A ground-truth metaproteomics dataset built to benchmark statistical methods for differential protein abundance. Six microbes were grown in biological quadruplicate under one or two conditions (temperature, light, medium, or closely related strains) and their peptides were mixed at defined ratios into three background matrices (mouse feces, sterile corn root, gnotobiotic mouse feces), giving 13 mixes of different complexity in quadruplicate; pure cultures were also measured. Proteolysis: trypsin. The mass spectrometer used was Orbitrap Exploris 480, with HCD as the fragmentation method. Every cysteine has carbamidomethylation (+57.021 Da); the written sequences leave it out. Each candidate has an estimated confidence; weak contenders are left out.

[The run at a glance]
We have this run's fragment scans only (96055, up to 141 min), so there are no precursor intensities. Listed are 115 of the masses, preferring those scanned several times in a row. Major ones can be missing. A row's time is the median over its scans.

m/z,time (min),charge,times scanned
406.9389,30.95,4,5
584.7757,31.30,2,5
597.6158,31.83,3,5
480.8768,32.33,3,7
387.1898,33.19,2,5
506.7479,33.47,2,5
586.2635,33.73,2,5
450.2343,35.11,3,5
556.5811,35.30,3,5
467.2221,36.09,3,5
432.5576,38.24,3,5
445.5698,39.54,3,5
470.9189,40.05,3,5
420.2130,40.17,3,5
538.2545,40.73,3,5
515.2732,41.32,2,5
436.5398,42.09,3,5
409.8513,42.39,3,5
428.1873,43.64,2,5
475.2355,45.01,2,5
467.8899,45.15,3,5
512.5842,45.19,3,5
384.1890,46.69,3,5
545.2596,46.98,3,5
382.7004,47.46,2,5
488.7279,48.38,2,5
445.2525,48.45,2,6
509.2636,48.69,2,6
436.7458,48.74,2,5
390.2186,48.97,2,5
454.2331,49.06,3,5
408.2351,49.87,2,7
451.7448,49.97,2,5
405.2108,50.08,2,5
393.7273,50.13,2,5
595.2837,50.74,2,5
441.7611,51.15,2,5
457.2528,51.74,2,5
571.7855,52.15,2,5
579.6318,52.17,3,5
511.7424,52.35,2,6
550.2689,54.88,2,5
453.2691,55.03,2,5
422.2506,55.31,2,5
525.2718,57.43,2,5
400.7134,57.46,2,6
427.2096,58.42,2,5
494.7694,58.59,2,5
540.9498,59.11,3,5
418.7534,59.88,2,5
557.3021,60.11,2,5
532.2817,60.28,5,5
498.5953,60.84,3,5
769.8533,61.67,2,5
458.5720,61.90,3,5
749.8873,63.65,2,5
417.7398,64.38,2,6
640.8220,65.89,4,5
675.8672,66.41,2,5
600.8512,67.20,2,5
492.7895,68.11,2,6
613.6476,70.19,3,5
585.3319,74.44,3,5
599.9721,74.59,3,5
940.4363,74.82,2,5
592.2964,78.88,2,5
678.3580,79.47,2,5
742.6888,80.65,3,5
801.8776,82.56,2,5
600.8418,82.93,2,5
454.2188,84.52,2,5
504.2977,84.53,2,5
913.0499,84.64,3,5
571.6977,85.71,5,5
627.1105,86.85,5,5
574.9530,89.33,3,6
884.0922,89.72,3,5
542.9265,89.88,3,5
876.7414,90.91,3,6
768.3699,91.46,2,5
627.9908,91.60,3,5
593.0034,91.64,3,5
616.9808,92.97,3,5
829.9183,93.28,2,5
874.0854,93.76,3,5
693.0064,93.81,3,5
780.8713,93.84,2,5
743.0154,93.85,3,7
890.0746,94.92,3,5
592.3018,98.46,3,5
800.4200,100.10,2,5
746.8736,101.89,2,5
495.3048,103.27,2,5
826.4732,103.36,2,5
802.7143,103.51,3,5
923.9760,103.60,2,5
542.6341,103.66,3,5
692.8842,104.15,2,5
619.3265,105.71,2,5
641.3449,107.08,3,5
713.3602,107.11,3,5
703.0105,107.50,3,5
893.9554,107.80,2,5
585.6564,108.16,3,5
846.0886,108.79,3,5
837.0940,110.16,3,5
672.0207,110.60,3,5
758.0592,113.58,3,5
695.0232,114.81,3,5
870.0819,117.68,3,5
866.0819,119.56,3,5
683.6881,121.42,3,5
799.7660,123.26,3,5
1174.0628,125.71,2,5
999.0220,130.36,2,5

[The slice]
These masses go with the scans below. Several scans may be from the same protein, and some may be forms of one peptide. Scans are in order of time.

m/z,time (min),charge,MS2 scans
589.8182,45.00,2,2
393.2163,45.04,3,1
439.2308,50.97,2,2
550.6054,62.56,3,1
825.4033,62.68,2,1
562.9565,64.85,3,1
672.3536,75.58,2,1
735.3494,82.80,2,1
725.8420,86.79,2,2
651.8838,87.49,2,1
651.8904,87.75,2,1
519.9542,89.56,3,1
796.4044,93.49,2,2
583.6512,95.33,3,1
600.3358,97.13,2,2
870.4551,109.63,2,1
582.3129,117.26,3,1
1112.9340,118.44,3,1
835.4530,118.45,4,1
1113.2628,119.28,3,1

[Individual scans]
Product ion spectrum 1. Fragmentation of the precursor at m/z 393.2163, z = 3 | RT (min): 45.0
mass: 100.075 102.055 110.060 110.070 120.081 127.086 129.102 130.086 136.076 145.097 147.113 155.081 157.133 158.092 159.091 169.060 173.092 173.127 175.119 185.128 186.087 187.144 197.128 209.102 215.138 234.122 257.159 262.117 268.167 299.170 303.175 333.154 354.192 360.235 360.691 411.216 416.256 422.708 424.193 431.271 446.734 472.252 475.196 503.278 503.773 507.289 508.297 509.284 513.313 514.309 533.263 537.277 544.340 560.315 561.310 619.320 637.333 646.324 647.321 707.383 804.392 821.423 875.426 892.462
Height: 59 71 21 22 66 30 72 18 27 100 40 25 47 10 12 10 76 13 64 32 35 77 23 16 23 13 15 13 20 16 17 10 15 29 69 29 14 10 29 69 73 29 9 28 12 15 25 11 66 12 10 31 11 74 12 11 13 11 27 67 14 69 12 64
Identified fragments:
y_1 +R	175.119
y_3 +GK	360.235
y_4 +A	431.271
y_5 +E	560.315
y_6 +F	707.383
y_6++	354.192
y_7 +N	821.423
y_7++	411.216
y_8 +A	892.462
y_8++	446.734
y_9++ +I	503.278
b_2 +AT	173.092
b_9	875.426
y_1-NH3	158.092
y_7-NH3	804.392
b_2-H2O	155.081
b_3-H2O	268.167
a_2	145.097
int. IA-CO	157.133
int. IA	185.128
int. AN	186.087
int. TI-CO	187.144
int. TI-H2O	197.128
int. TI	215.138
int. NF-CO	234.122
int. AGK	257.159
int. NF	262.117
int. IAN	299.170
int. ANF	333.154
imm E	102.055
imm F	120.081
Peptide call: ATIANFEAGKR (secure)
From: XRE family transcriptional regulator (A4A59_10500, A0A154IQL9, Rhizobium leguminosarum)

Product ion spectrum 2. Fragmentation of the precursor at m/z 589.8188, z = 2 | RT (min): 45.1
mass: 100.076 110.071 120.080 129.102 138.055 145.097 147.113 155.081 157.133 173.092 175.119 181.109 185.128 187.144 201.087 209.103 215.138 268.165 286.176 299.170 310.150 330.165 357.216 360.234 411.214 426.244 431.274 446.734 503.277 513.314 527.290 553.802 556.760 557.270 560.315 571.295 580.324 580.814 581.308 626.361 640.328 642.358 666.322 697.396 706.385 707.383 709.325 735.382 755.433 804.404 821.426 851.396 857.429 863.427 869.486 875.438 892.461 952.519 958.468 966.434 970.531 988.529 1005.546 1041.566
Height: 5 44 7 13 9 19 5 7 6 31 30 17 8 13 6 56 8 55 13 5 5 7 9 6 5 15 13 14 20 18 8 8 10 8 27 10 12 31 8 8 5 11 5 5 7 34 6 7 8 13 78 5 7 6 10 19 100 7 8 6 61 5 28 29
Identified fragments:
y_1 +R	175.119
y_3 +GK	360.234
y_4 +A	431.274
y_5 +E	560.315
y_6 +F	707.383
y_7 +N	821.426
y_7++	411.214
y_8 +A	892.461
y_8++	446.734
y_9 +I	1005.546
y_9++	503.277
y_10++ +T	553.802
b_2 +AT	173.092
b_3 +I	286.176
b_4 +A	357.216
y_7-NH3	804.404
y_9-NH3	988.529
b_2-H2O	155.081
b_3-H2O	268.165
a_2	145.097
int. IA-CO	157.133
int. IA	185.128
int. TI-CO	187.144
int. EA	201.087
int. TI	215.138
int. IAN	299.170
imm F	120.080
Peptide call: ATIANFEAGKR selected as M+1 (secure)
From: XRE family transcriptional regulator (A4A59_10500, A0A154IQL9, Rhizobium leguminosarum)

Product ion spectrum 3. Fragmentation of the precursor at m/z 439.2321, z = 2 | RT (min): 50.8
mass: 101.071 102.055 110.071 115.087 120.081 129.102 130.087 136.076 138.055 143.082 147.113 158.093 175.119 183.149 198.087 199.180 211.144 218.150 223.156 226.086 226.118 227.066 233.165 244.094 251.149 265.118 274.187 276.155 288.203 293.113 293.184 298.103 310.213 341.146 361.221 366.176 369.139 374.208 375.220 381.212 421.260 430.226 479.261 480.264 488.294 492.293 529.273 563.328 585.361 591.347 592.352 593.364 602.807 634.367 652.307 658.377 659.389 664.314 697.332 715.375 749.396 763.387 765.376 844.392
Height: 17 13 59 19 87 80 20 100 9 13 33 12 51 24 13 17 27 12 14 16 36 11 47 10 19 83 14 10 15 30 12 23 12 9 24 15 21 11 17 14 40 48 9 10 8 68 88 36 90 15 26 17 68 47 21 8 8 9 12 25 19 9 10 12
Identified fragments:
y_1 +R	175.119
y_2 +V	274.187
y_3 +F	421.260
y_4 +A	492.293
y_5 +A	563.328
y_6 +A	634.367
y_7 +D	749.396
b_2 +QD	244.094
y_1-NH3	158.093
b_2-H2O	226.086
b_2-NH3	227.066
b_3-NH3	298.103
b_4-NH3	369.139
a_1	101.071
parent-H2O++	430.226
imm F	120.081
Peptide call: QDAAAFVR (secure)
From: Fumarylacetoacetase-like C-terminal domain-containing protein (pRL90298, Q1M8E4, Rhizobium johnstonii)
Likely interfering peptide: HLDLNKPIYAK (3+), giving y_1 147.113, y_2 218.150, b_2 251.149, b_3 366.176, y_3 381.212, b_4 479.261, y_5 591.347

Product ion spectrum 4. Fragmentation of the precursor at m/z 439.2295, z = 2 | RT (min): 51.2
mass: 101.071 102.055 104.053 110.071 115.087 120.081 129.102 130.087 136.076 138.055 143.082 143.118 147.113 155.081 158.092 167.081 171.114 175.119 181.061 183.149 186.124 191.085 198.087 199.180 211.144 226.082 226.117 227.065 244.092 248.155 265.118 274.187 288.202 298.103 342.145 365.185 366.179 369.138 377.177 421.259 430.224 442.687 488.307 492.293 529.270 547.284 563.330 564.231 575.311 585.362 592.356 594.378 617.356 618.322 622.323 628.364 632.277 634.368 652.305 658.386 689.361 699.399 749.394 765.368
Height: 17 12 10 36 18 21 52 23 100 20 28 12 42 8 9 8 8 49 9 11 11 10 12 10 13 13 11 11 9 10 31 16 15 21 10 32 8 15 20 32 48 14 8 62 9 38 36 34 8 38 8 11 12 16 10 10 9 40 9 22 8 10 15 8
The same precursor as scan 3 and at about the same time. Shared peaks include that scan's b_2, y_1, y_2, y_3, y_4, y_5, y_6 and y_7.
Identified fragments:
y_1 +R	175.119
y_2 +V	274.187
y_3 +F	421.259
y_4 +A	492.293
y_5 +A	563.330
y_6 +A	634.368
y_7 +D	749.394
b_2 +QD	244.092
y_1-NH3	158.092
b_2-H2O	226.082
b_2-NH3	227.065
b_3-NH3	298.103
b_4-NH3	369.138
a_1	101.071
parent-H2O++	430.224
imm F	120.081
Peptide call: QDAAAFVR (secure)
From: Fumarylacetoacetase-like C-terminal domain-containing protein (pRL90298, Q1M8E4, Rhizobium johnstonii)

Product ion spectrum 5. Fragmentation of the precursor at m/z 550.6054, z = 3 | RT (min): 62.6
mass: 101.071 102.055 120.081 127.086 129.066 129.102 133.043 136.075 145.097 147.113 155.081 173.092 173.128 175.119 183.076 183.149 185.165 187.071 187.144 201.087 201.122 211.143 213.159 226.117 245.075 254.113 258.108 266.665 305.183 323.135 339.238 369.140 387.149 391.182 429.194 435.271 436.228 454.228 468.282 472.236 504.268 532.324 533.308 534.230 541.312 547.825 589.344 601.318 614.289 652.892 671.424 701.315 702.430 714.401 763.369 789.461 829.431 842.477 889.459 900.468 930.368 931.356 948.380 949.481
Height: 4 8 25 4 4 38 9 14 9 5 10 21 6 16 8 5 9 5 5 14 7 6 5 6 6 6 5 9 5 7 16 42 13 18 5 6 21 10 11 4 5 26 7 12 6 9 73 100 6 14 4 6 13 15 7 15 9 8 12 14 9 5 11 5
Identified fragments:
y_1 +R	175.119
y_3 +FI	435.271
y_4 +P	532.324
y_4++	266.665
y_5 +G	589.344
y_6 +I	702.430
y_7 +S	789.461
b_6	614.289
b_7 +S	701.315
b_9 +CS	948.380
b_9-H2O	930.368
b_9-NH3	931.356
imm F	120.081
imm C(cam)	133.043
Peptide call: AKDNNASCSIGPFIR (secure)
From: Fumarylacetoacetase-like C-terminal domain-containing protein (pRL90298, Q1M8E4, Rhizobium johnstonii)
Likely interfering peptide: EAADIPLKED (2+), giving b_2 201.087, b_4 387.149, y_3 391.182, y_4 504.268, y_5 601.318, y_6 714.401, y_7 829.431, y_8 900.468

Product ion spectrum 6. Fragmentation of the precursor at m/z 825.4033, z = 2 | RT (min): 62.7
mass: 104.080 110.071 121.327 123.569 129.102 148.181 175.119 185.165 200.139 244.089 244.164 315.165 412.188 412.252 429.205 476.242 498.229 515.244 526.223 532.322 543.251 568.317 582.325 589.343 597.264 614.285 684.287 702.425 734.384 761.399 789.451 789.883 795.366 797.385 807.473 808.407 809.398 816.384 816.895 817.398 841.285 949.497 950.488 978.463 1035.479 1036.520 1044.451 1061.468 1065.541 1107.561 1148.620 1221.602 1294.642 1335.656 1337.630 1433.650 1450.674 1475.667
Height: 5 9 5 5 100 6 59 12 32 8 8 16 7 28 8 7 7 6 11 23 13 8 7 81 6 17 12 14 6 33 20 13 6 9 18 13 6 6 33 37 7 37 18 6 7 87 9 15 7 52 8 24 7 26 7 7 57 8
Same neutral mass as scan 5, at another charge and at about the same time. Shared peaks include scan 5's b_6, y_1, y_4, y_5, y_6 and y_7.
Identified fragments:
y_1 +R	175.119
y_4 +PFI	532.322
y_5 +G	589.343
y_6 +I	702.425
y_7 +S	789.451
y_8 +C	949.497
y_9 +S	1036.520
y_10 +A	1107.561
y_11 +N	1221.602
y_12 +N	1335.656
y_13 +D	1450.674
y_14++ +K	789.883
b_2 +AK	200.139
b_3 +D	315.165
b_4 +N	429.205
b_5 +N	543.251
b_6 +A	614.285
b_10	1061.468
b_14	1475.667
y_13-NH3	1433.650
b_4-NH3	412.188
b_5-NH3	526.223
b_6-NH3	597.264
b_7-NH3	684.287
b_10-NH3	1044.451
parent-NH3++	816.895
parent-NH3++ isotope	817.398
Peptide call: AKDNNASCSIGPFIR (secure)
From: Fumarylacetoacetase-like C-terminal domain-containing protein (pRL90298, Q1M8E4, Rhizobium johnstonii)

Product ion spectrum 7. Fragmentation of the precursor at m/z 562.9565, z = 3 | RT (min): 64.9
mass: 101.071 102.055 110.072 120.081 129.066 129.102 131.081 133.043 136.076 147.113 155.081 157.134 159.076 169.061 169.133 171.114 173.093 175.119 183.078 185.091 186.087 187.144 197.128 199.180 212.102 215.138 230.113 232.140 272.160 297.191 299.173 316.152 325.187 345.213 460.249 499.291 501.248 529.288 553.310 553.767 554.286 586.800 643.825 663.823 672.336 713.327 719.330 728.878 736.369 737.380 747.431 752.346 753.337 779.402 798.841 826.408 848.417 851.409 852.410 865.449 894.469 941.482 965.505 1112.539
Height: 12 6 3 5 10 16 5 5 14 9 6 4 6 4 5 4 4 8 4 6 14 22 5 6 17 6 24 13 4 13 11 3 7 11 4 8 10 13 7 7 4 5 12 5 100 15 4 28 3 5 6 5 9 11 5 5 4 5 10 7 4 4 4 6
Identified fragments:
y_1 +R	175.119
y_2 +G	232.140
y_4 +VE	460.249
y_9++	529.288
y_10++ +D	586.800
y_11++ +N	643.825
y_12++ +G	672.336
y_13++ +L	728.878
y_14++ +T	779.402
b_2 +GA	129.066
b_3 +T	230.113
y_8-NH3	941.482
y_12-NH3++	663.823
b_3-H2O	212.102
b_4-H2O	325.187
a_2	101.071
int. AT-H2O	155.081
int. LG	171.114
int. AT	173.093
int. TL-CO	187.144
int. TL-H2O	197.128
int. TL	215.138
int. TLG	272.160
imm E	102.055
Peptide call: GATLGNDVNLRDVEGR selected as M+1 (secure)
From: Fumarylacetoacetase-like C-terminal domain-containing protein (pRL90298, Q1M8E4, Rhizobium johnstonii)

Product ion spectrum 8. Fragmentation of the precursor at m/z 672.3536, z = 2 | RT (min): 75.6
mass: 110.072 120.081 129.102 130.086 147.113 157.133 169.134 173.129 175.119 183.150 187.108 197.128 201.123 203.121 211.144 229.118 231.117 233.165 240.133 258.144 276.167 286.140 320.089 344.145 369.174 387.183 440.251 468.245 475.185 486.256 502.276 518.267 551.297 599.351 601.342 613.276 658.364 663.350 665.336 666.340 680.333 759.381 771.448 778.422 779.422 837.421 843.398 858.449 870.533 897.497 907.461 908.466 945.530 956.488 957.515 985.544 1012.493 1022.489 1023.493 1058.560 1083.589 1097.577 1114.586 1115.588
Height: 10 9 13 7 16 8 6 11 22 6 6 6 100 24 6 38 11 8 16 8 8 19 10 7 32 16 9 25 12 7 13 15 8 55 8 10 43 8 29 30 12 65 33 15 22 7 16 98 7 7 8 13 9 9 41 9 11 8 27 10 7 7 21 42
Identified fragments:
y_1 +K	147.113
y_6	599.351
y_7 +C	759.381
y_8 +V	858.449
y_9 +V	957.515
y_10 +T	1058.560
y_11 +G	1115.588
b_2 +DI	229.118
b_3 +G	286.140
b_4 +T	387.183
b_5 +V	486.256
y_1-H2O	129.102
y_1-NH3	130.086
y_11-H2O	1097.577
b_4-H2O	369.174
b_5-H2O	468.245
a_2	201.123
a_3	258.144
parent-H2O++	663.350
Peptide call: DIGTVVCPNAAVK (secure)
From: Cytidylate kinase (cmk, Q1MN57, Rhizobium johnstonii)
Likely interfering peptide: DGM[+15.9949]DELFNQTR (2+), giving y_1 175.119, y_2 276.167, b_3 320.089, y_4 518.267, y_5 665.336, y_6 778.422, y_7 907.461, y_8 1022.489

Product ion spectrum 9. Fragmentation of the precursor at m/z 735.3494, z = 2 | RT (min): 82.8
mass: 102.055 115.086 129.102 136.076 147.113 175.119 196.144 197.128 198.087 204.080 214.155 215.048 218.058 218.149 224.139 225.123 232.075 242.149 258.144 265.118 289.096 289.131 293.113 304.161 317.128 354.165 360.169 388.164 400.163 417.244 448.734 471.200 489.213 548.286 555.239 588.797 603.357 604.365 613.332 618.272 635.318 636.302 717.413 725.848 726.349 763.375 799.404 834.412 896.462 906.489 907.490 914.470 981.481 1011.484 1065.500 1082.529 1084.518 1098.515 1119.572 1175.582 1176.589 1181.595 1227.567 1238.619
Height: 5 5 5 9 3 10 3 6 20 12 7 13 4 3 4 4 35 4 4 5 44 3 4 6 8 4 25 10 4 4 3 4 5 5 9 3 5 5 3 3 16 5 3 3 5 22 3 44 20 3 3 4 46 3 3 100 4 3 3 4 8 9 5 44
Identified fragments:
y_1 +R	175.119
y_2 +E	304.161
y_3 +I	417.244
y_4 +M	548.286
y_5 +S	635.318
y_6 +Q	763.375
y_7 +A	834.412
y_8 +F	981.481
y_9 +T	1082.529
y_10 +V	1181.595
y_11 +G	1238.619
b_2 +AC	232.075
b_3 +G	289.096
b_4 +V	388.164
b_5 +T	489.213
y_9-NH3	1065.500
b_5-H2O	471.200
b_6-H2O	618.272
a_2	204.080
a_4	360.169
int. CG	218.058
int. GVT	258.144
int. CGV	317.128
imm E	102.055
Peptide call: ACGVTFAQSMIER (secure)
From: Fumarylacetoacetase-like C-terminal domain-containing protein (pRL90298, Q1M8E4, Rhizobium johnstonii)

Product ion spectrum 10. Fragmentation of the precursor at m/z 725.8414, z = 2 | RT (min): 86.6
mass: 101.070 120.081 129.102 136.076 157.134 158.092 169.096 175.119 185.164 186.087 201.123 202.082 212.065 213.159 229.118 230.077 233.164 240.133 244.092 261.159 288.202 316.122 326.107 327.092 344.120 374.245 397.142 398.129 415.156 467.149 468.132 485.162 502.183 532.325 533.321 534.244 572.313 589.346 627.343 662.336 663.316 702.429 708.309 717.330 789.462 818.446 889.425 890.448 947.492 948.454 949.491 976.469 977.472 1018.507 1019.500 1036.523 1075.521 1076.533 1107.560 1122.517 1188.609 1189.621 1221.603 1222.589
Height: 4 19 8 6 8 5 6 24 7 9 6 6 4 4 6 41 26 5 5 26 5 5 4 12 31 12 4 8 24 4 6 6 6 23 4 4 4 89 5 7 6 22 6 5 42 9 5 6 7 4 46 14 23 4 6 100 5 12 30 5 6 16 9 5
Compared with scan 6, this peptide measures about 199.12 Da lighter. Recurring here: scan 6's y_4, y_5, y_6, y_7, y_8, y_9, y_10 and y_11. Shifted by that mass: that scan's b_4 to 230.077 (b_2 here), b_5 to 344.120 (b_3 here), b_6 to 415.156 (b_4 here).
Identified fragments:
y_1 +R	175.119
y_2 +I	288.202
y_4 +PF	532.325
y_5 +G	589.346
y_6 +I	702.429
y_7 +S	789.462
y_8 +C	949.491
y_9 +S	1036.523
y_10 +A	1107.560
y_11 +N	1221.603
b_2 +DN	230.077
b_3 +N	344.120
b_4 +A	415.156
b_5 +S	502.183
y_1-NH3	158.092
y_5-NH3	572.313
y_9-H2O	1018.507
y_9-NH3	1019.500
b_2-H2O	212.065
b_3-H2O	326.107
b_3-NH3	327.092
b_4-H2O	397.142
b_4-NH3	398.129
b_5-NH3	485.162
a_2	202.082
a_3	316.122
parent-NH3++	717.330
int. NA	186.087
int. SI	201.123
int. FI-CO	233.164
int. FI	261.159
imm F	120.081
Peptide call: DNNASCSIGPFIR (secure)
From: Fumarylacetoacetase-like C-terminal domain-containing protein (pRL90298, Q1M8E4, Rhizobium johnstonii)

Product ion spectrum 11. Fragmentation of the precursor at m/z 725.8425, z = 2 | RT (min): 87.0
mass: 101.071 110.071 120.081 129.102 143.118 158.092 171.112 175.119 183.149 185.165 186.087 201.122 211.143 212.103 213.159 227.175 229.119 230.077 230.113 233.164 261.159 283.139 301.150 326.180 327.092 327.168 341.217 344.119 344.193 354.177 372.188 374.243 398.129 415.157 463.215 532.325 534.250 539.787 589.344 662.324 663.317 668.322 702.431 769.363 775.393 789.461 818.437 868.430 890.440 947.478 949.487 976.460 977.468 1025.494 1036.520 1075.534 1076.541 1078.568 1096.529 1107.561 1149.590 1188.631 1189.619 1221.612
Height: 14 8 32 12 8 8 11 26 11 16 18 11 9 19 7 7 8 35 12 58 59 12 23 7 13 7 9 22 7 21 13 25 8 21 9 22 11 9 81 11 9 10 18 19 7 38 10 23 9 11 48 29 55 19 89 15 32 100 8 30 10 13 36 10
The same precursor as scan 10 and at about the same time. Recurring here: that scan's y_4, y_5, y_6, y_7, y_8, y_9, y_10 and y_11.
Identified fragments:
y_1 +R	175.119
y_4 +PFI	532.325
y_5 +G	589.344
y_6 +I	702.431
y_7 +S	789.461
y_8 +C	949.487
y_9 +S	1036.520
y_10 +A	1107.561
y_11 +N	1221.612
y_12++ +N	668.322
b_2 +DN	230.077
b_3 +N	344.119
b_4 +A	415.157
y_1-NH3	158.092
b_3-NH3	327.092
b_4-NH3	398.129
imm F	120.081
Peptide call: DNNASCSIGPFIR (secure)
From: Fumarylacetoacetase-like C-terminal domain-containing protein (pRL90298, Q1M8E4, Rhizobium johnstonii)
Likely interfering peptide: FILVSNIQASDGGK (2+), giving b_2 261.159, b_3 374.243, y_5 463.215, y_6 534.250, y_8 775.393, y_11 1075.534, b_11 1188.631

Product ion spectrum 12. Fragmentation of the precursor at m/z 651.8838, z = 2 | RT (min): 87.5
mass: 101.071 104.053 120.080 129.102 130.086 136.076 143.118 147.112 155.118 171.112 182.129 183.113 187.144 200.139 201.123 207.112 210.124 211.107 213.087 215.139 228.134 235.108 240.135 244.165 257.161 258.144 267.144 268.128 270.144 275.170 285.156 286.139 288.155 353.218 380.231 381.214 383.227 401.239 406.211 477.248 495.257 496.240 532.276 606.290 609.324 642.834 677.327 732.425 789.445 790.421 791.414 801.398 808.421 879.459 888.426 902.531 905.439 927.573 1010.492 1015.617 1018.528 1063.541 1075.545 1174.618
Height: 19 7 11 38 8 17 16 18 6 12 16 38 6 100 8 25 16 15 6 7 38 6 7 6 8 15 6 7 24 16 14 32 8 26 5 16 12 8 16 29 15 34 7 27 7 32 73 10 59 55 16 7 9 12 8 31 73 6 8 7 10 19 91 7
Identified fragments:
y_1 +K	147.112
y_7	732.425
y_8 +G	789.445
y_9 +I	902.531
y_10 +L	1015.617
b_3 +VST	288.155
b_4 +L	401.239
y_1-H2O	129.102
y_1-NH3	130.086
b_3-H2O	270.144
b_4-H2O	383.227
Peptide call: VSTLIGGSLTNLK (probable)
From: Fumarylacetoacetase-like C-terminal domain-containing protein (pRL90298, Q1M8E4, Rhizobium johnstonii)
Likely interfering peptide: QVGLDIAEAMQK (2+), giving b_2 228.134, y_2 275.170, b_3 285.156, y_3 406.211, y_4 477.248, y_5 606.290, y_6 677.327, y_8 905.439, y_9 1018.528, y_10 1075.545, y_11 1174.618

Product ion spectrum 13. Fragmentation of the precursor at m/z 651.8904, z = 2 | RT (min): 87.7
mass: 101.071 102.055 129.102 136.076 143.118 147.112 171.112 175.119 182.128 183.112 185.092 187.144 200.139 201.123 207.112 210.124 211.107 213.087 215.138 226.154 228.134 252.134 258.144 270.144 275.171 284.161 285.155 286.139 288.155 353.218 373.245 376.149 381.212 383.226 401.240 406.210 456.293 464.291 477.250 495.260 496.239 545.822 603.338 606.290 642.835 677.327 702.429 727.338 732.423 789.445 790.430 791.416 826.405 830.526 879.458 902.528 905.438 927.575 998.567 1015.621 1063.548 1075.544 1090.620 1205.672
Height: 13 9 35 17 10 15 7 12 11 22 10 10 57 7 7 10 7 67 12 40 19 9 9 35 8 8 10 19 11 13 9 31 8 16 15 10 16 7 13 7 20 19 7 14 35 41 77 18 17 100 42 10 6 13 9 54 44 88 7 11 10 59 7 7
The same precursor as scan 12 and at about the same time. The peaks in common include scan 12's b_3, b_4, y_1, y_7, y_8, y_9 and y_10.
Identified fragments:
y_1 +K	147.112
y_7	732.423
y_8 +G	789.445
y_9 +I	902.528
y_10 +L	1015.621
b_3 +VST	288.155
b_4 +L	401.240
y_1-H2O	129.102
b_3-H2O	270.144
b_4-H2O	383.226
a_4	373.245
Peptide call: VSTLIGGSLTNLK (probable)
From: Fumarylacetoacetase-like C-terminal domain-containing protein (pRL90298, Q1M8E4, Rhizobium johnstonii)
Likely interfering peptide: QVGLDIAEAMQK (2+), giving b_2 228.134, y_2 275.171, b_3 285.155, y_3 406.210, y_4 477.250, y_5 606.290, y_6 677.327, y_8 905.438, y_10 1075.544

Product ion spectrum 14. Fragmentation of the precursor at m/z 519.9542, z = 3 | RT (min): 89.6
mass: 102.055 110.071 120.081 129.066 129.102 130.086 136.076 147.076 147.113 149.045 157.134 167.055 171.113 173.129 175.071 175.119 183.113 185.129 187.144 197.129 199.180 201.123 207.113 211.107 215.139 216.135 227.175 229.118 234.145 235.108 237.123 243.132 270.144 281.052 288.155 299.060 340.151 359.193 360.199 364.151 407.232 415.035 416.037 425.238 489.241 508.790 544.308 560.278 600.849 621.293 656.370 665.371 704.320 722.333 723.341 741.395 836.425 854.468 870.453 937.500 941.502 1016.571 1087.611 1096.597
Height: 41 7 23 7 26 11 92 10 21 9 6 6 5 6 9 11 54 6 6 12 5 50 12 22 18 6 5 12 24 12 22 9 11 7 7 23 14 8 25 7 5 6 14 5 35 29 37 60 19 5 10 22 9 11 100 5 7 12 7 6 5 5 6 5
Identified fragments:
y_1 +K	147.113
y_2 +S	234.145
y_9	1016.571
y_9++	508.790
y_10 +A	1087.611
y_10++	544.308
y_11++ +L	600.849
y_12++ +E	665.371
b_2 +EV	229.118
y_1-H2O	129.102
y_1-NH3	130.086
y_2-H2O	216.135
y_12-H2O++	656.370
b_2-H2O	211.107
b_3-H2O	340.151
a_1	102.055
a_2	201.123
Peptide call: EVELAGLDRDILSK (probable)
From: Cytidylate kinase (cmk, Q1MN57, Rhizobium johnstonii)
Likely interfering peptide: SSLAFDTLYAEGQR (3+), giving b_2 175.071, y_1 175.119, b_3 288.155, b_4 359.193, y_3 360.199, y_4 489.241, y_5 560.278, b_7 722.333, y_6 723.341, y_7 836.425

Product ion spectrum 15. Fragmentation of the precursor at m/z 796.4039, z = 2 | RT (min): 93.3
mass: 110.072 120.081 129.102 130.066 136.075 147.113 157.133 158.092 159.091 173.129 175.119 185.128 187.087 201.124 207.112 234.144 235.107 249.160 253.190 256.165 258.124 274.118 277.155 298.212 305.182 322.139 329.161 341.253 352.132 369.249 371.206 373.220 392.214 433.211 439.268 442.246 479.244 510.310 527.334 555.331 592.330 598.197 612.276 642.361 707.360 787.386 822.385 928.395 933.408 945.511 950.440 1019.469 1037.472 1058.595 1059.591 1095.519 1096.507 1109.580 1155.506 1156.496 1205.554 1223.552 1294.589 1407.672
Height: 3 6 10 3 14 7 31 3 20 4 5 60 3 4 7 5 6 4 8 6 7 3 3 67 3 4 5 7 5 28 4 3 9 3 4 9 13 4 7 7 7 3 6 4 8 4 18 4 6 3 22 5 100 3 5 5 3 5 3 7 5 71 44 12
Identified fragments:
y_1 +K	147.113
y_2 +S	234.144
y_3 +A	305.182
y_4 +S	392.214
y_5 +S	479.244
y_6 +L	592.330
y_7 +D	707.360
y_8 +D	822.385
y_9 +Q	950.440
y_10 +S	1037.472
y_11 +W	1223.552
y_11++	612.276
y_12 +A	1294.589
y_13 +L	1407.672
b_2 +AL	185.128
b_3 +L	298.212
b_4 +A	369.249
b_5 +W	555.331
b_6 +S	642.361
y_1-H2O	129.102
y_9-NH3	933.408
y_10-H2O	1019.469
a_2	157.133
a_4	341.253
a_5	527.334
int. LS-CO	173.129
int. LS	201.124
int. AW	258.124
int. WS	274.118
int. LAW	371.206
imm W	159.091
Peptide call: ALLAWSQDDLSSASK (secure)
From: XRE family transcriptional regulator (A4A59_10500, A0A154IQL9, Rhizobium leguminosarum)

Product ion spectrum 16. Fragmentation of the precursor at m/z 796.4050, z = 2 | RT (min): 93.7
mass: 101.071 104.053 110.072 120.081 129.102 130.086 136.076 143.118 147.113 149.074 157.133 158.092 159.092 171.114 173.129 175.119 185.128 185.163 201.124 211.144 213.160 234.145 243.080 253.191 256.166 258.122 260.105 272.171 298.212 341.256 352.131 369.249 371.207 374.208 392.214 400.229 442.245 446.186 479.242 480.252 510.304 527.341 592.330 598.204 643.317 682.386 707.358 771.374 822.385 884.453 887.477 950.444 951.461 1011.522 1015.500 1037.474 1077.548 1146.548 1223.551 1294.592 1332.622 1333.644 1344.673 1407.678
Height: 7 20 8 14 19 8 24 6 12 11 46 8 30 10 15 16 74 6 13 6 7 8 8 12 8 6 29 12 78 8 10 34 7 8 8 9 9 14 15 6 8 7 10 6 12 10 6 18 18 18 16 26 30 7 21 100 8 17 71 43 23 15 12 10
Same precursor as scan 15 and at about the same time. The peaks in common include scan 15's y_6, y_7, y_8, y_9, y_10, y_11, y_12 and y_13.
Identified fragments:
y_1 +K	147.113
y_2 +S	234.145
y_4 +SA	392.214
y_5 +S	479.242
y_6 +L	592.330
y_7 +D	707.358
y_8 +D	822.385
y_9 +Q	950.444
y_10 +S	1037.474
y_11 +W	1223.551
y_12 +A	1294.592
y_13 +L	1407.678
b_2 +AL	185.128
b_3 +L	298.212
b_4 +A	369.249
y_1-H2O	129.102
y_1-NH3	130.086
a_2	157.133
a_4	341.256
int. LS-CO	173.129
int. LS	201.124
int. AW	258.122
int. LAW	371.207
imm Q	101.071
imm W	159.092
Peptide call: ALLAWSQDDLSSASK (secure)
From: XRE family transcriptional regulator (A4A59_10500, A0A154IQL9, Rhizobium leguminosarum)

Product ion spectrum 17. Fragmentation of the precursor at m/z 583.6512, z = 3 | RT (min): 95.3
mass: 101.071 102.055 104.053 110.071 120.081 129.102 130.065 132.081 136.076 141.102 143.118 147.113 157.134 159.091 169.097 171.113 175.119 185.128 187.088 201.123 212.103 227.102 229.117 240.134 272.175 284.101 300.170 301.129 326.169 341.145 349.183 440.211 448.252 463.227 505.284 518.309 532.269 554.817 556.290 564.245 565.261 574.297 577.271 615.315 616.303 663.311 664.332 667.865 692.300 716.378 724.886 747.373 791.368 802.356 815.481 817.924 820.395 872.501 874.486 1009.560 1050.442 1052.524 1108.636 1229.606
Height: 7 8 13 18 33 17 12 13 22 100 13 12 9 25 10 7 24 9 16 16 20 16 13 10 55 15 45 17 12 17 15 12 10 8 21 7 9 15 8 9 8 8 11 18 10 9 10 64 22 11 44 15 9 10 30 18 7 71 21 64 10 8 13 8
Identified fragments:
y_1 +R	175.119
y_4 +VML	518.309
y_7 +PSI	815.481
y_8 +G	872.501
y_9 +H	1009.560
y_9++	505.284
y_10 +V	1108.636
y_10++	554.817
y_12++ +PE	667.865
y_13++ +N	724.886
y_14++ +W	817.924
b_2 +IW	300.170
y_13-NH3++	716.378
a_2	272.175
int. SI	201.123
int. NP	212.103
int. PE	227.102
int. EV	229.117
int. WN	301.129
int. PEV	326.169
int. NPE	341.145
int. NPEV	440.211
int. PEVH	463.227
imm E	102.055
imm M	104.053
imm H	110.071
imm W	159.091
Peptide call: IWNPEVHGPSIVMLR selected as M+1 (secure)
From: Fumarylacetoacetase-like C-terminal domain-containing protein (pRL90298, Q1M8E4, Rhizobium johnstonii)

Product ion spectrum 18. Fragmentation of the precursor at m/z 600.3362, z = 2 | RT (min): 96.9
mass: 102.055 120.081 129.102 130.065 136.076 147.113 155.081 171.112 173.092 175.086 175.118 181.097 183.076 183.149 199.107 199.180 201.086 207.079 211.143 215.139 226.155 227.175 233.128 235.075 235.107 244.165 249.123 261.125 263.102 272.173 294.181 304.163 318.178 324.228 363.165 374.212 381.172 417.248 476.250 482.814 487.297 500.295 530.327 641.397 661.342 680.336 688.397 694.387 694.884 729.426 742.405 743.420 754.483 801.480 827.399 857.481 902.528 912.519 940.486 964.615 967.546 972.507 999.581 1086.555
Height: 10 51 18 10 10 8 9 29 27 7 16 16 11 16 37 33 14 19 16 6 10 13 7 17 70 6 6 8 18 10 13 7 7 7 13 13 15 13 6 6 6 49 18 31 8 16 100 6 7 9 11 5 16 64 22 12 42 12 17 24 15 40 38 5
Identified fragments:
y_1 +R	175.118
y_2 +E	304.163
y_3 +L	417.248
y_4 +L	530.327
y_6 +SA	688.397
y_7 +L	801.480
y_8 +T	902.528
y_9 +P	999.581
y_9++	500.295
b_2 +EA	201.086
b_2-H2O	183.076
b_4-H2O	381.172
a_1	102.055
a_2	173.092
Peptide call: EAPTLSALLER (secure)
From: Fumarylacetoacetase-like C-terminal domain-containing protein (pRL90298, Q1M8E4, Rhizobium johnstonii)
Likely interfering peptide: M[+15.9949]SPILPLIGGGK (2+), giving y_1 147.113, b_2 235.075, y_4 318.178, y_7 641.397, y_8 754.483, y_10 964.615

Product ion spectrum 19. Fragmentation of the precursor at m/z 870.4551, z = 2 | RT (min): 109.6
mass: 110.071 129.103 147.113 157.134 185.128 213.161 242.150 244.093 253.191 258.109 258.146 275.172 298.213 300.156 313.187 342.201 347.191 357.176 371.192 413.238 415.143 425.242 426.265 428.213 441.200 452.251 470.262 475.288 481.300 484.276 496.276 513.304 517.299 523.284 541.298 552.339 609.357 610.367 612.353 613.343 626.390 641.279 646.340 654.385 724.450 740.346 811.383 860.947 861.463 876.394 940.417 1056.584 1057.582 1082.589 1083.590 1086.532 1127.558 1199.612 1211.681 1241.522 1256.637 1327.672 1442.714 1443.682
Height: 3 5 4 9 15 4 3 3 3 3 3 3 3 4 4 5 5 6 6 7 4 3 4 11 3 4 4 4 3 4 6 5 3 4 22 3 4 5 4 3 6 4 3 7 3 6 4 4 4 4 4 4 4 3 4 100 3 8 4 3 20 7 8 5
Identified fragments:
y_1 +K	147.113
y_3 +AE	347.191
y_5 +AV	517.299
y_6 +E	646.340
y_8 +DD	876.394
y_10 +PL	1086.532
y_11 +L	1199.612
y_12 +G	1256.637
y_13 +A	1327.672
b_2 +AL	185.128
b_3 +L	298.213
b_4 +D	413.238
b_5 +A	484.276
b_6 +G	541.298
b_7 +L	654.385
y_1-H2O	129.103
y_2-H2O	258.146
b_6-H2O	523.284
a_2	157.134
a_6	513.304
a_7	626.390
int. AGL	242.150
int. DAG	244.093
int. LDA	300.156
int. LLD	342.201
int. LDAG	357.176
int. EAVA	371.192
int. PLDD	441.200
int. PLDDEA	641.279
Peptide call: ALLDAGLPLDDEAVAEK (secure)
From: Cytidylate kinase (cmk, Q1MN57, Rhizobium johnstonii)

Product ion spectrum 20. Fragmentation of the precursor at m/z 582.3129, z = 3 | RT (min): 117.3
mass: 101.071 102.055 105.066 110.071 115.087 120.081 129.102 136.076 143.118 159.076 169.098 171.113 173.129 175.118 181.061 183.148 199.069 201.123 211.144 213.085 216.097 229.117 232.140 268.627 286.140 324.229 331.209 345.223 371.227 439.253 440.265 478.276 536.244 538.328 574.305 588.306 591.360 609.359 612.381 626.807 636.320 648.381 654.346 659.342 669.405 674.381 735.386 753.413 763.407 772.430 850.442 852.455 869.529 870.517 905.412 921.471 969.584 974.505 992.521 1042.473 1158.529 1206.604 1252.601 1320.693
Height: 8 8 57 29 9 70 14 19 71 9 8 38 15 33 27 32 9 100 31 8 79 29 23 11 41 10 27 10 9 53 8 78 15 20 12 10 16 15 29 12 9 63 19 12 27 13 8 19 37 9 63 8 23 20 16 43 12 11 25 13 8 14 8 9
Identified fragments:
y_1 +R	175.118
y_2 +G	232.140
y_3 +V	331.209
y_4 +F	478.276
y_5 +L	591.360
y_6 +G	648.381
y_7 +D	763.407
y_8 +S	850.442
y_9 +A	921.471
y_10 +A	992.521
y_12 +DV	1206.604
b_2 +SQ	216.097
b_6	654.346
b_7 +V	753.413
y_10-H2O	974.505
b_2-NH3	199.069
int. PLL	324.229
int. PLLD	439.253
int. PLLDVA	609.359
imm Q	101.071
imm F	120.081
Peptide call: SQPLLDVAASDGLFVGR (secure)
From: Fumarylacetoacetase-like C-terminal domain-containing protein (pRL90298, Q1M8E4, Rhizobium johnstonii)
Likely interfering peptide: GLDIPDVSHVFNFDVPIHSEDYVHR (5+), giving b_2 171.113, b_3 286.140, y_4 574.305, y_7 905.412, y_8 1042.473, y_10 1252.601

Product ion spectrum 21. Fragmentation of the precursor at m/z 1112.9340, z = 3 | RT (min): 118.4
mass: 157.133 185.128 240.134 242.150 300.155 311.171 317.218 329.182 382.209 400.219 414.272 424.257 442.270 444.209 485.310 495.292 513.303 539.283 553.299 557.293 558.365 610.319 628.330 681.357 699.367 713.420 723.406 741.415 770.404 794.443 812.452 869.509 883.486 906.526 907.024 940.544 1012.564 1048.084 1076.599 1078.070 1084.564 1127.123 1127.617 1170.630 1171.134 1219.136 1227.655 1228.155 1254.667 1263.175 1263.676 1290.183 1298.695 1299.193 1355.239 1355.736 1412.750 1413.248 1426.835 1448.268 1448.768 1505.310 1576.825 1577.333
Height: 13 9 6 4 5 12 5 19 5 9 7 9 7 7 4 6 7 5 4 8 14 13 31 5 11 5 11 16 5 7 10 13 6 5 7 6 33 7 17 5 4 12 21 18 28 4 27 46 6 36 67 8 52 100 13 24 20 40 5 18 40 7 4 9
Identified fragments:
y_3 +AVK	317.218
y_5 +LQ	558.365
y_8 +PVD	869.509
y_9 +A	940.544
y_13	1426.835
y_16++ +QTR	906.526
y_18++ +PD	1012.564
y_19++ +A	1048.084
y_20++ +G	1076.599
y_21++ +T	1127.123
y_22++ +S	1170.630
y_23++ +N	1227.655
y_24++ +A	1263.175
y_25++ +A	1298.695
y_26++ +I	1355.239
y_27++ +D	1412.750
y_28++ +A	1448.268
y_31++ +GSL	1576.825
b_2 +AI	185.128
b_3 +G	242.150
b_4 +S	329.182
b_5 +L	442.270
b_6 +A	513.303
b_7 +D	628.330
b_8 +I	741.415
b_9 +A	812.452
b_10 +A	883.486
b_12 +NS	1084.564
y_23-NH3++	1219.136
y_24-NH3++	1254.667
y_25-NH3++	1290.183
b_4-H2O	311.171
b_5-H2O	424.257
b_6-H2O	495.292
b_7-H2O	610.319
b_8-H2O	723.406
b_9-H2O	794.443
a_2	157.133
a_5	414.272
a_6	485.310
a_8	713.420
int. LAD	300.155
int. PVDLQ	553.299
y_16++ isotope	907.024
y_21++ isotope	1127.617
y_22++ isotope	1171.134
y_23++ isotope	1228.155
y_24++ isotope	1263.676
y_25++ isotope	1299.193
y_26++ isotope	1355.736
y_27++ isotope	1413.248
y_28++ isotope	1448.768
y_31++ isotope	1577.333
Peptide call: AIGSLADIAANSTGAPDQTRPYLLAPVDLQAVK (secure)
From: Fumarylacetoacetase-like C-terminal domain-containing protein (pRL90298, Q1M8E4, Rhizobium johnstonii)

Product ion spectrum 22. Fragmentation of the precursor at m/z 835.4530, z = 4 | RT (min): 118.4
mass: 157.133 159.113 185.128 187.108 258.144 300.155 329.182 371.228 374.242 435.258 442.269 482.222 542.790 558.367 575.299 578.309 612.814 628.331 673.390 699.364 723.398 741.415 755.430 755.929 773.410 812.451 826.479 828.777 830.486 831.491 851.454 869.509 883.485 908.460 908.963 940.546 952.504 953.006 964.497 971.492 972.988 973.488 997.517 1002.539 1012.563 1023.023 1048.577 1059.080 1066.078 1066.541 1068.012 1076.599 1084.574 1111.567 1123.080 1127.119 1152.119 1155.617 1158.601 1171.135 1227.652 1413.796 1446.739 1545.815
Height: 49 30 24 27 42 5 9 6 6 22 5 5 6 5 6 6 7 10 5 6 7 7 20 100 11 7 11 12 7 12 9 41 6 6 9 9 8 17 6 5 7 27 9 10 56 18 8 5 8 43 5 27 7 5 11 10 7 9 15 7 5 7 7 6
Identified fragments:
y_3++ +AVK	159.113
y_5 +LQ	558.367
y_6 +D	673.390
y_8 +PV	869.509
y_8++	435.258
y_9 +A	940.546
y_18++	1012.563
y_20++ +GA	1076.599
y_21++ +T	1127.119
y_23++ +NS	1227.652
b_2 +AI	185.128
b_4 +GS	329.182
b_5 +L	442.269
b_7 +AD	628.331
b_8 +I	741.415
b_9 +A	812.451
b_10 +A	883.485
b_12 +NS	1084.574
y_7-NH3	755.430
b_8-H2O	723.398
a_2	157.133
int. IGS	258.144
int. LAD	300.155
int. IGSL	371.228
Peptide call: AIGSLADIAANSTGAPDQTRPYLLAPVDLQAVK selected as M+2 (secure)
From: Fumarylacetoacetase-like C-terminal domain-containing protein (pRL90298, Q1M8E4, Rhizobium johnstonii)

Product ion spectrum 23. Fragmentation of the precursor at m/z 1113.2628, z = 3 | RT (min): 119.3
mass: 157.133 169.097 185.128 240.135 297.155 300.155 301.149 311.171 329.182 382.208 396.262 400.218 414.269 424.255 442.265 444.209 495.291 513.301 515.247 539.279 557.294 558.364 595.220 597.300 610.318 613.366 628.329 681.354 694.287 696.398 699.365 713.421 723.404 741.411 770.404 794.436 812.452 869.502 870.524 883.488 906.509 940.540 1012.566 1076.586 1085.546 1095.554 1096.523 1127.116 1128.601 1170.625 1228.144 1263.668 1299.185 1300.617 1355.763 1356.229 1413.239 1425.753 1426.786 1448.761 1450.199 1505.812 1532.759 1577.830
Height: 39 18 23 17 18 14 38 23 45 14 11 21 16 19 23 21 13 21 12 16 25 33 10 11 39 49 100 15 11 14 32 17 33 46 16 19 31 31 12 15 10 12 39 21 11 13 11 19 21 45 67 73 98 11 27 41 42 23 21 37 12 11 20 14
Relative to scan 21, the neutral mass is about 0.99 Da heavier. The peaks in common include scan 21's y_5, y_8, y_9, y_16++, y_18++, y_20++, y_21++ and y_22++. Shifted by that mass, divided by the ion's charge: that scan's b_12 to 1085.546, y_23++ to 1228.144, y_24++ to 1263.668, y_25++ to 1299.185, y_27++ to 1413.239.
Identified fragments:
y_5	558.364
y_8 +PVD	869.502
y_9 +A	940.540
y_16++	906.509
y_18++ +PD	1012.566
y_20++ +GA	1076.586
y_21++ +T	1127.116
y_22++ +S	1170.625
y_23++ +N[+0.9840]	1228.144
y_24++ +A	1263.668
y_25++ +A	1299.185
y_27++ +DI	1413.239
y_28++ +A	1448.761
b_2 +AI	185.128
b_4 +GS	329.182
b_5 +L	442.265
b_6 +A	513.301
b_7 +D	628.329
b_8 +I	741.411
b_9 +A	812.452
b_10 +A	883.488
b_12 +N[+0.9840]S	1085.546
b_4-H2O	311.171
b_5-H2O	424.255
b_6-H2O	495.291
b_7-H2O	610.318
b_8-H2O	723.404
b_9-H2O	794.436
a_2	157.133
a_5	414.269
a_8	713.421
int. AP	169.097
int. LAD	300.155
Peptide call: AIGSLADIAAN[+0.9840]STGAPDQTRPYLLAPVDLQAVK (secure)
From: Fumarylacetoacetase-like C-terminal domain-containing protein (pRL90298, Q1M8E4, Rhizobium johnstonii)

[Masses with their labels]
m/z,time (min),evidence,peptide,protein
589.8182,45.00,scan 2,ATIANFEAGKR selected as M+1,XRE family transcriptional regulator (A0A154IQL9)
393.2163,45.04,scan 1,ATIANFEAGKR,XRE family transcriptional regulator (A0A154IQL9)
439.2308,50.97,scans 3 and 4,QDAAAFVR,Fumarylacetoacetase-like C-terminal domain-containing protein (Q1M8E4)
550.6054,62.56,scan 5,AKDNNASCSIGPFIR,Fumarylacetoacetase-like C-terminal domain-containing protein (Q1M8E4)
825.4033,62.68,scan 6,AKDNNASCSIGPFIR,Fumarylacetoacetase-like C-terminal domain-containing protein (Q1M8E4)
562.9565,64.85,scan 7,GATLGNDVNLRDVEGR selected as M+1,Fumarylacetoacetase-like C-terminal domain-containing protein (Q1M8E4)
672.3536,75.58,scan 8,DIGTVVCPNAAVK,cmk
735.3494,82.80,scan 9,ACGVTFAQSMIER,Fumarylacetoacetase-like C-terminal domain-containing protein (Q1M8E4)
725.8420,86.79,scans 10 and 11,DNNASCSIGPFIR,Fumarylacetoacetase-like C-terminal domain-containing protein (Q1M8E4)
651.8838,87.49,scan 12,VSTLIGGSLTNLK,Fumarylacetoacetase-like C-terminal domain-containing protein (Q1M8E4)
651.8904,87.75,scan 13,VSTLIGGSLTNLK,Fumarylacetoacetase-like C-terminal domain-containing protein (Q1M8E4)
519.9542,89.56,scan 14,EVELAGLDRDILSK,cmk
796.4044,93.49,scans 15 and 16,ALLAWSQDDLSSASK,XRE family transcriptional regulator (A0A154IQL9)
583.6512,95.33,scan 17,IWNPEVHGPSIVMLR selected as M+1,Fumarylacetoacetase-like C-terminal domain-containing protein (Q1M8E4)
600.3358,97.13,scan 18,EAPTLSALLER,Fumarylacetoacetase-like C-terminal domain-containing protein (Q1M8E4)
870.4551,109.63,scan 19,ALLDAGLPLDDEAVAEK,cmk
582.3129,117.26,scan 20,SQPLLDVAASDGLFVGR,Fumarylacetoacetase-like C-terminal domain-containing protein (Q1M8E4)
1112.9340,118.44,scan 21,AIGSLADIAANSTGAPDQTRPYLLAPVDLQAVK,Fumarylacetoacetase-like C-terminal domain-containing protein (Q1M8E4)
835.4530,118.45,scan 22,AIGSLADIAANSTGAPDQTRPYLLAPVDLQAVK selected as M+2,Fumarylacetoacetase-like C-terminal domain-containing protein (Q1M8E4)
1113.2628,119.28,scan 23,AIGSLADIAAN[+0.9840]STGAPDQTRPYLLAPVDLQAVK,Fumarylacetoacetase-like C-terminal domain-containing protein (Q1M8E4)

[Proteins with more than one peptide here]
- Scans 1, 2, 15 and 16: 2 peptides of XRE family transcriptional regulator (A4A59_10500, A0A154IQL9, Rhizobium leguminosarum). These scans cover residues 13-27 and 31-41 of its 106 residues.
- Scans 3, 4, 5, 6, 7, 9, 10, 11, 12, 13, 17, 18, 20, 21, 22 and 23: 10 peptides of Fumarylacetoacetase-like C-terminal domain-containing protein (pRL90298, Q1M8E4, Rhizobium johnstonii). These scans cover residues 2-33, 44-62, 68-113, 133-145, 221-236 and 244-258 of its 386 residues.
- Scans 8, 14 and 19: 3 peptides of Cytidylate kinase (cmk, Q1MN57, Rhizobium johnstonii). These scans cover residues 46-62, 66-79 and 119-131 of its 215 residues.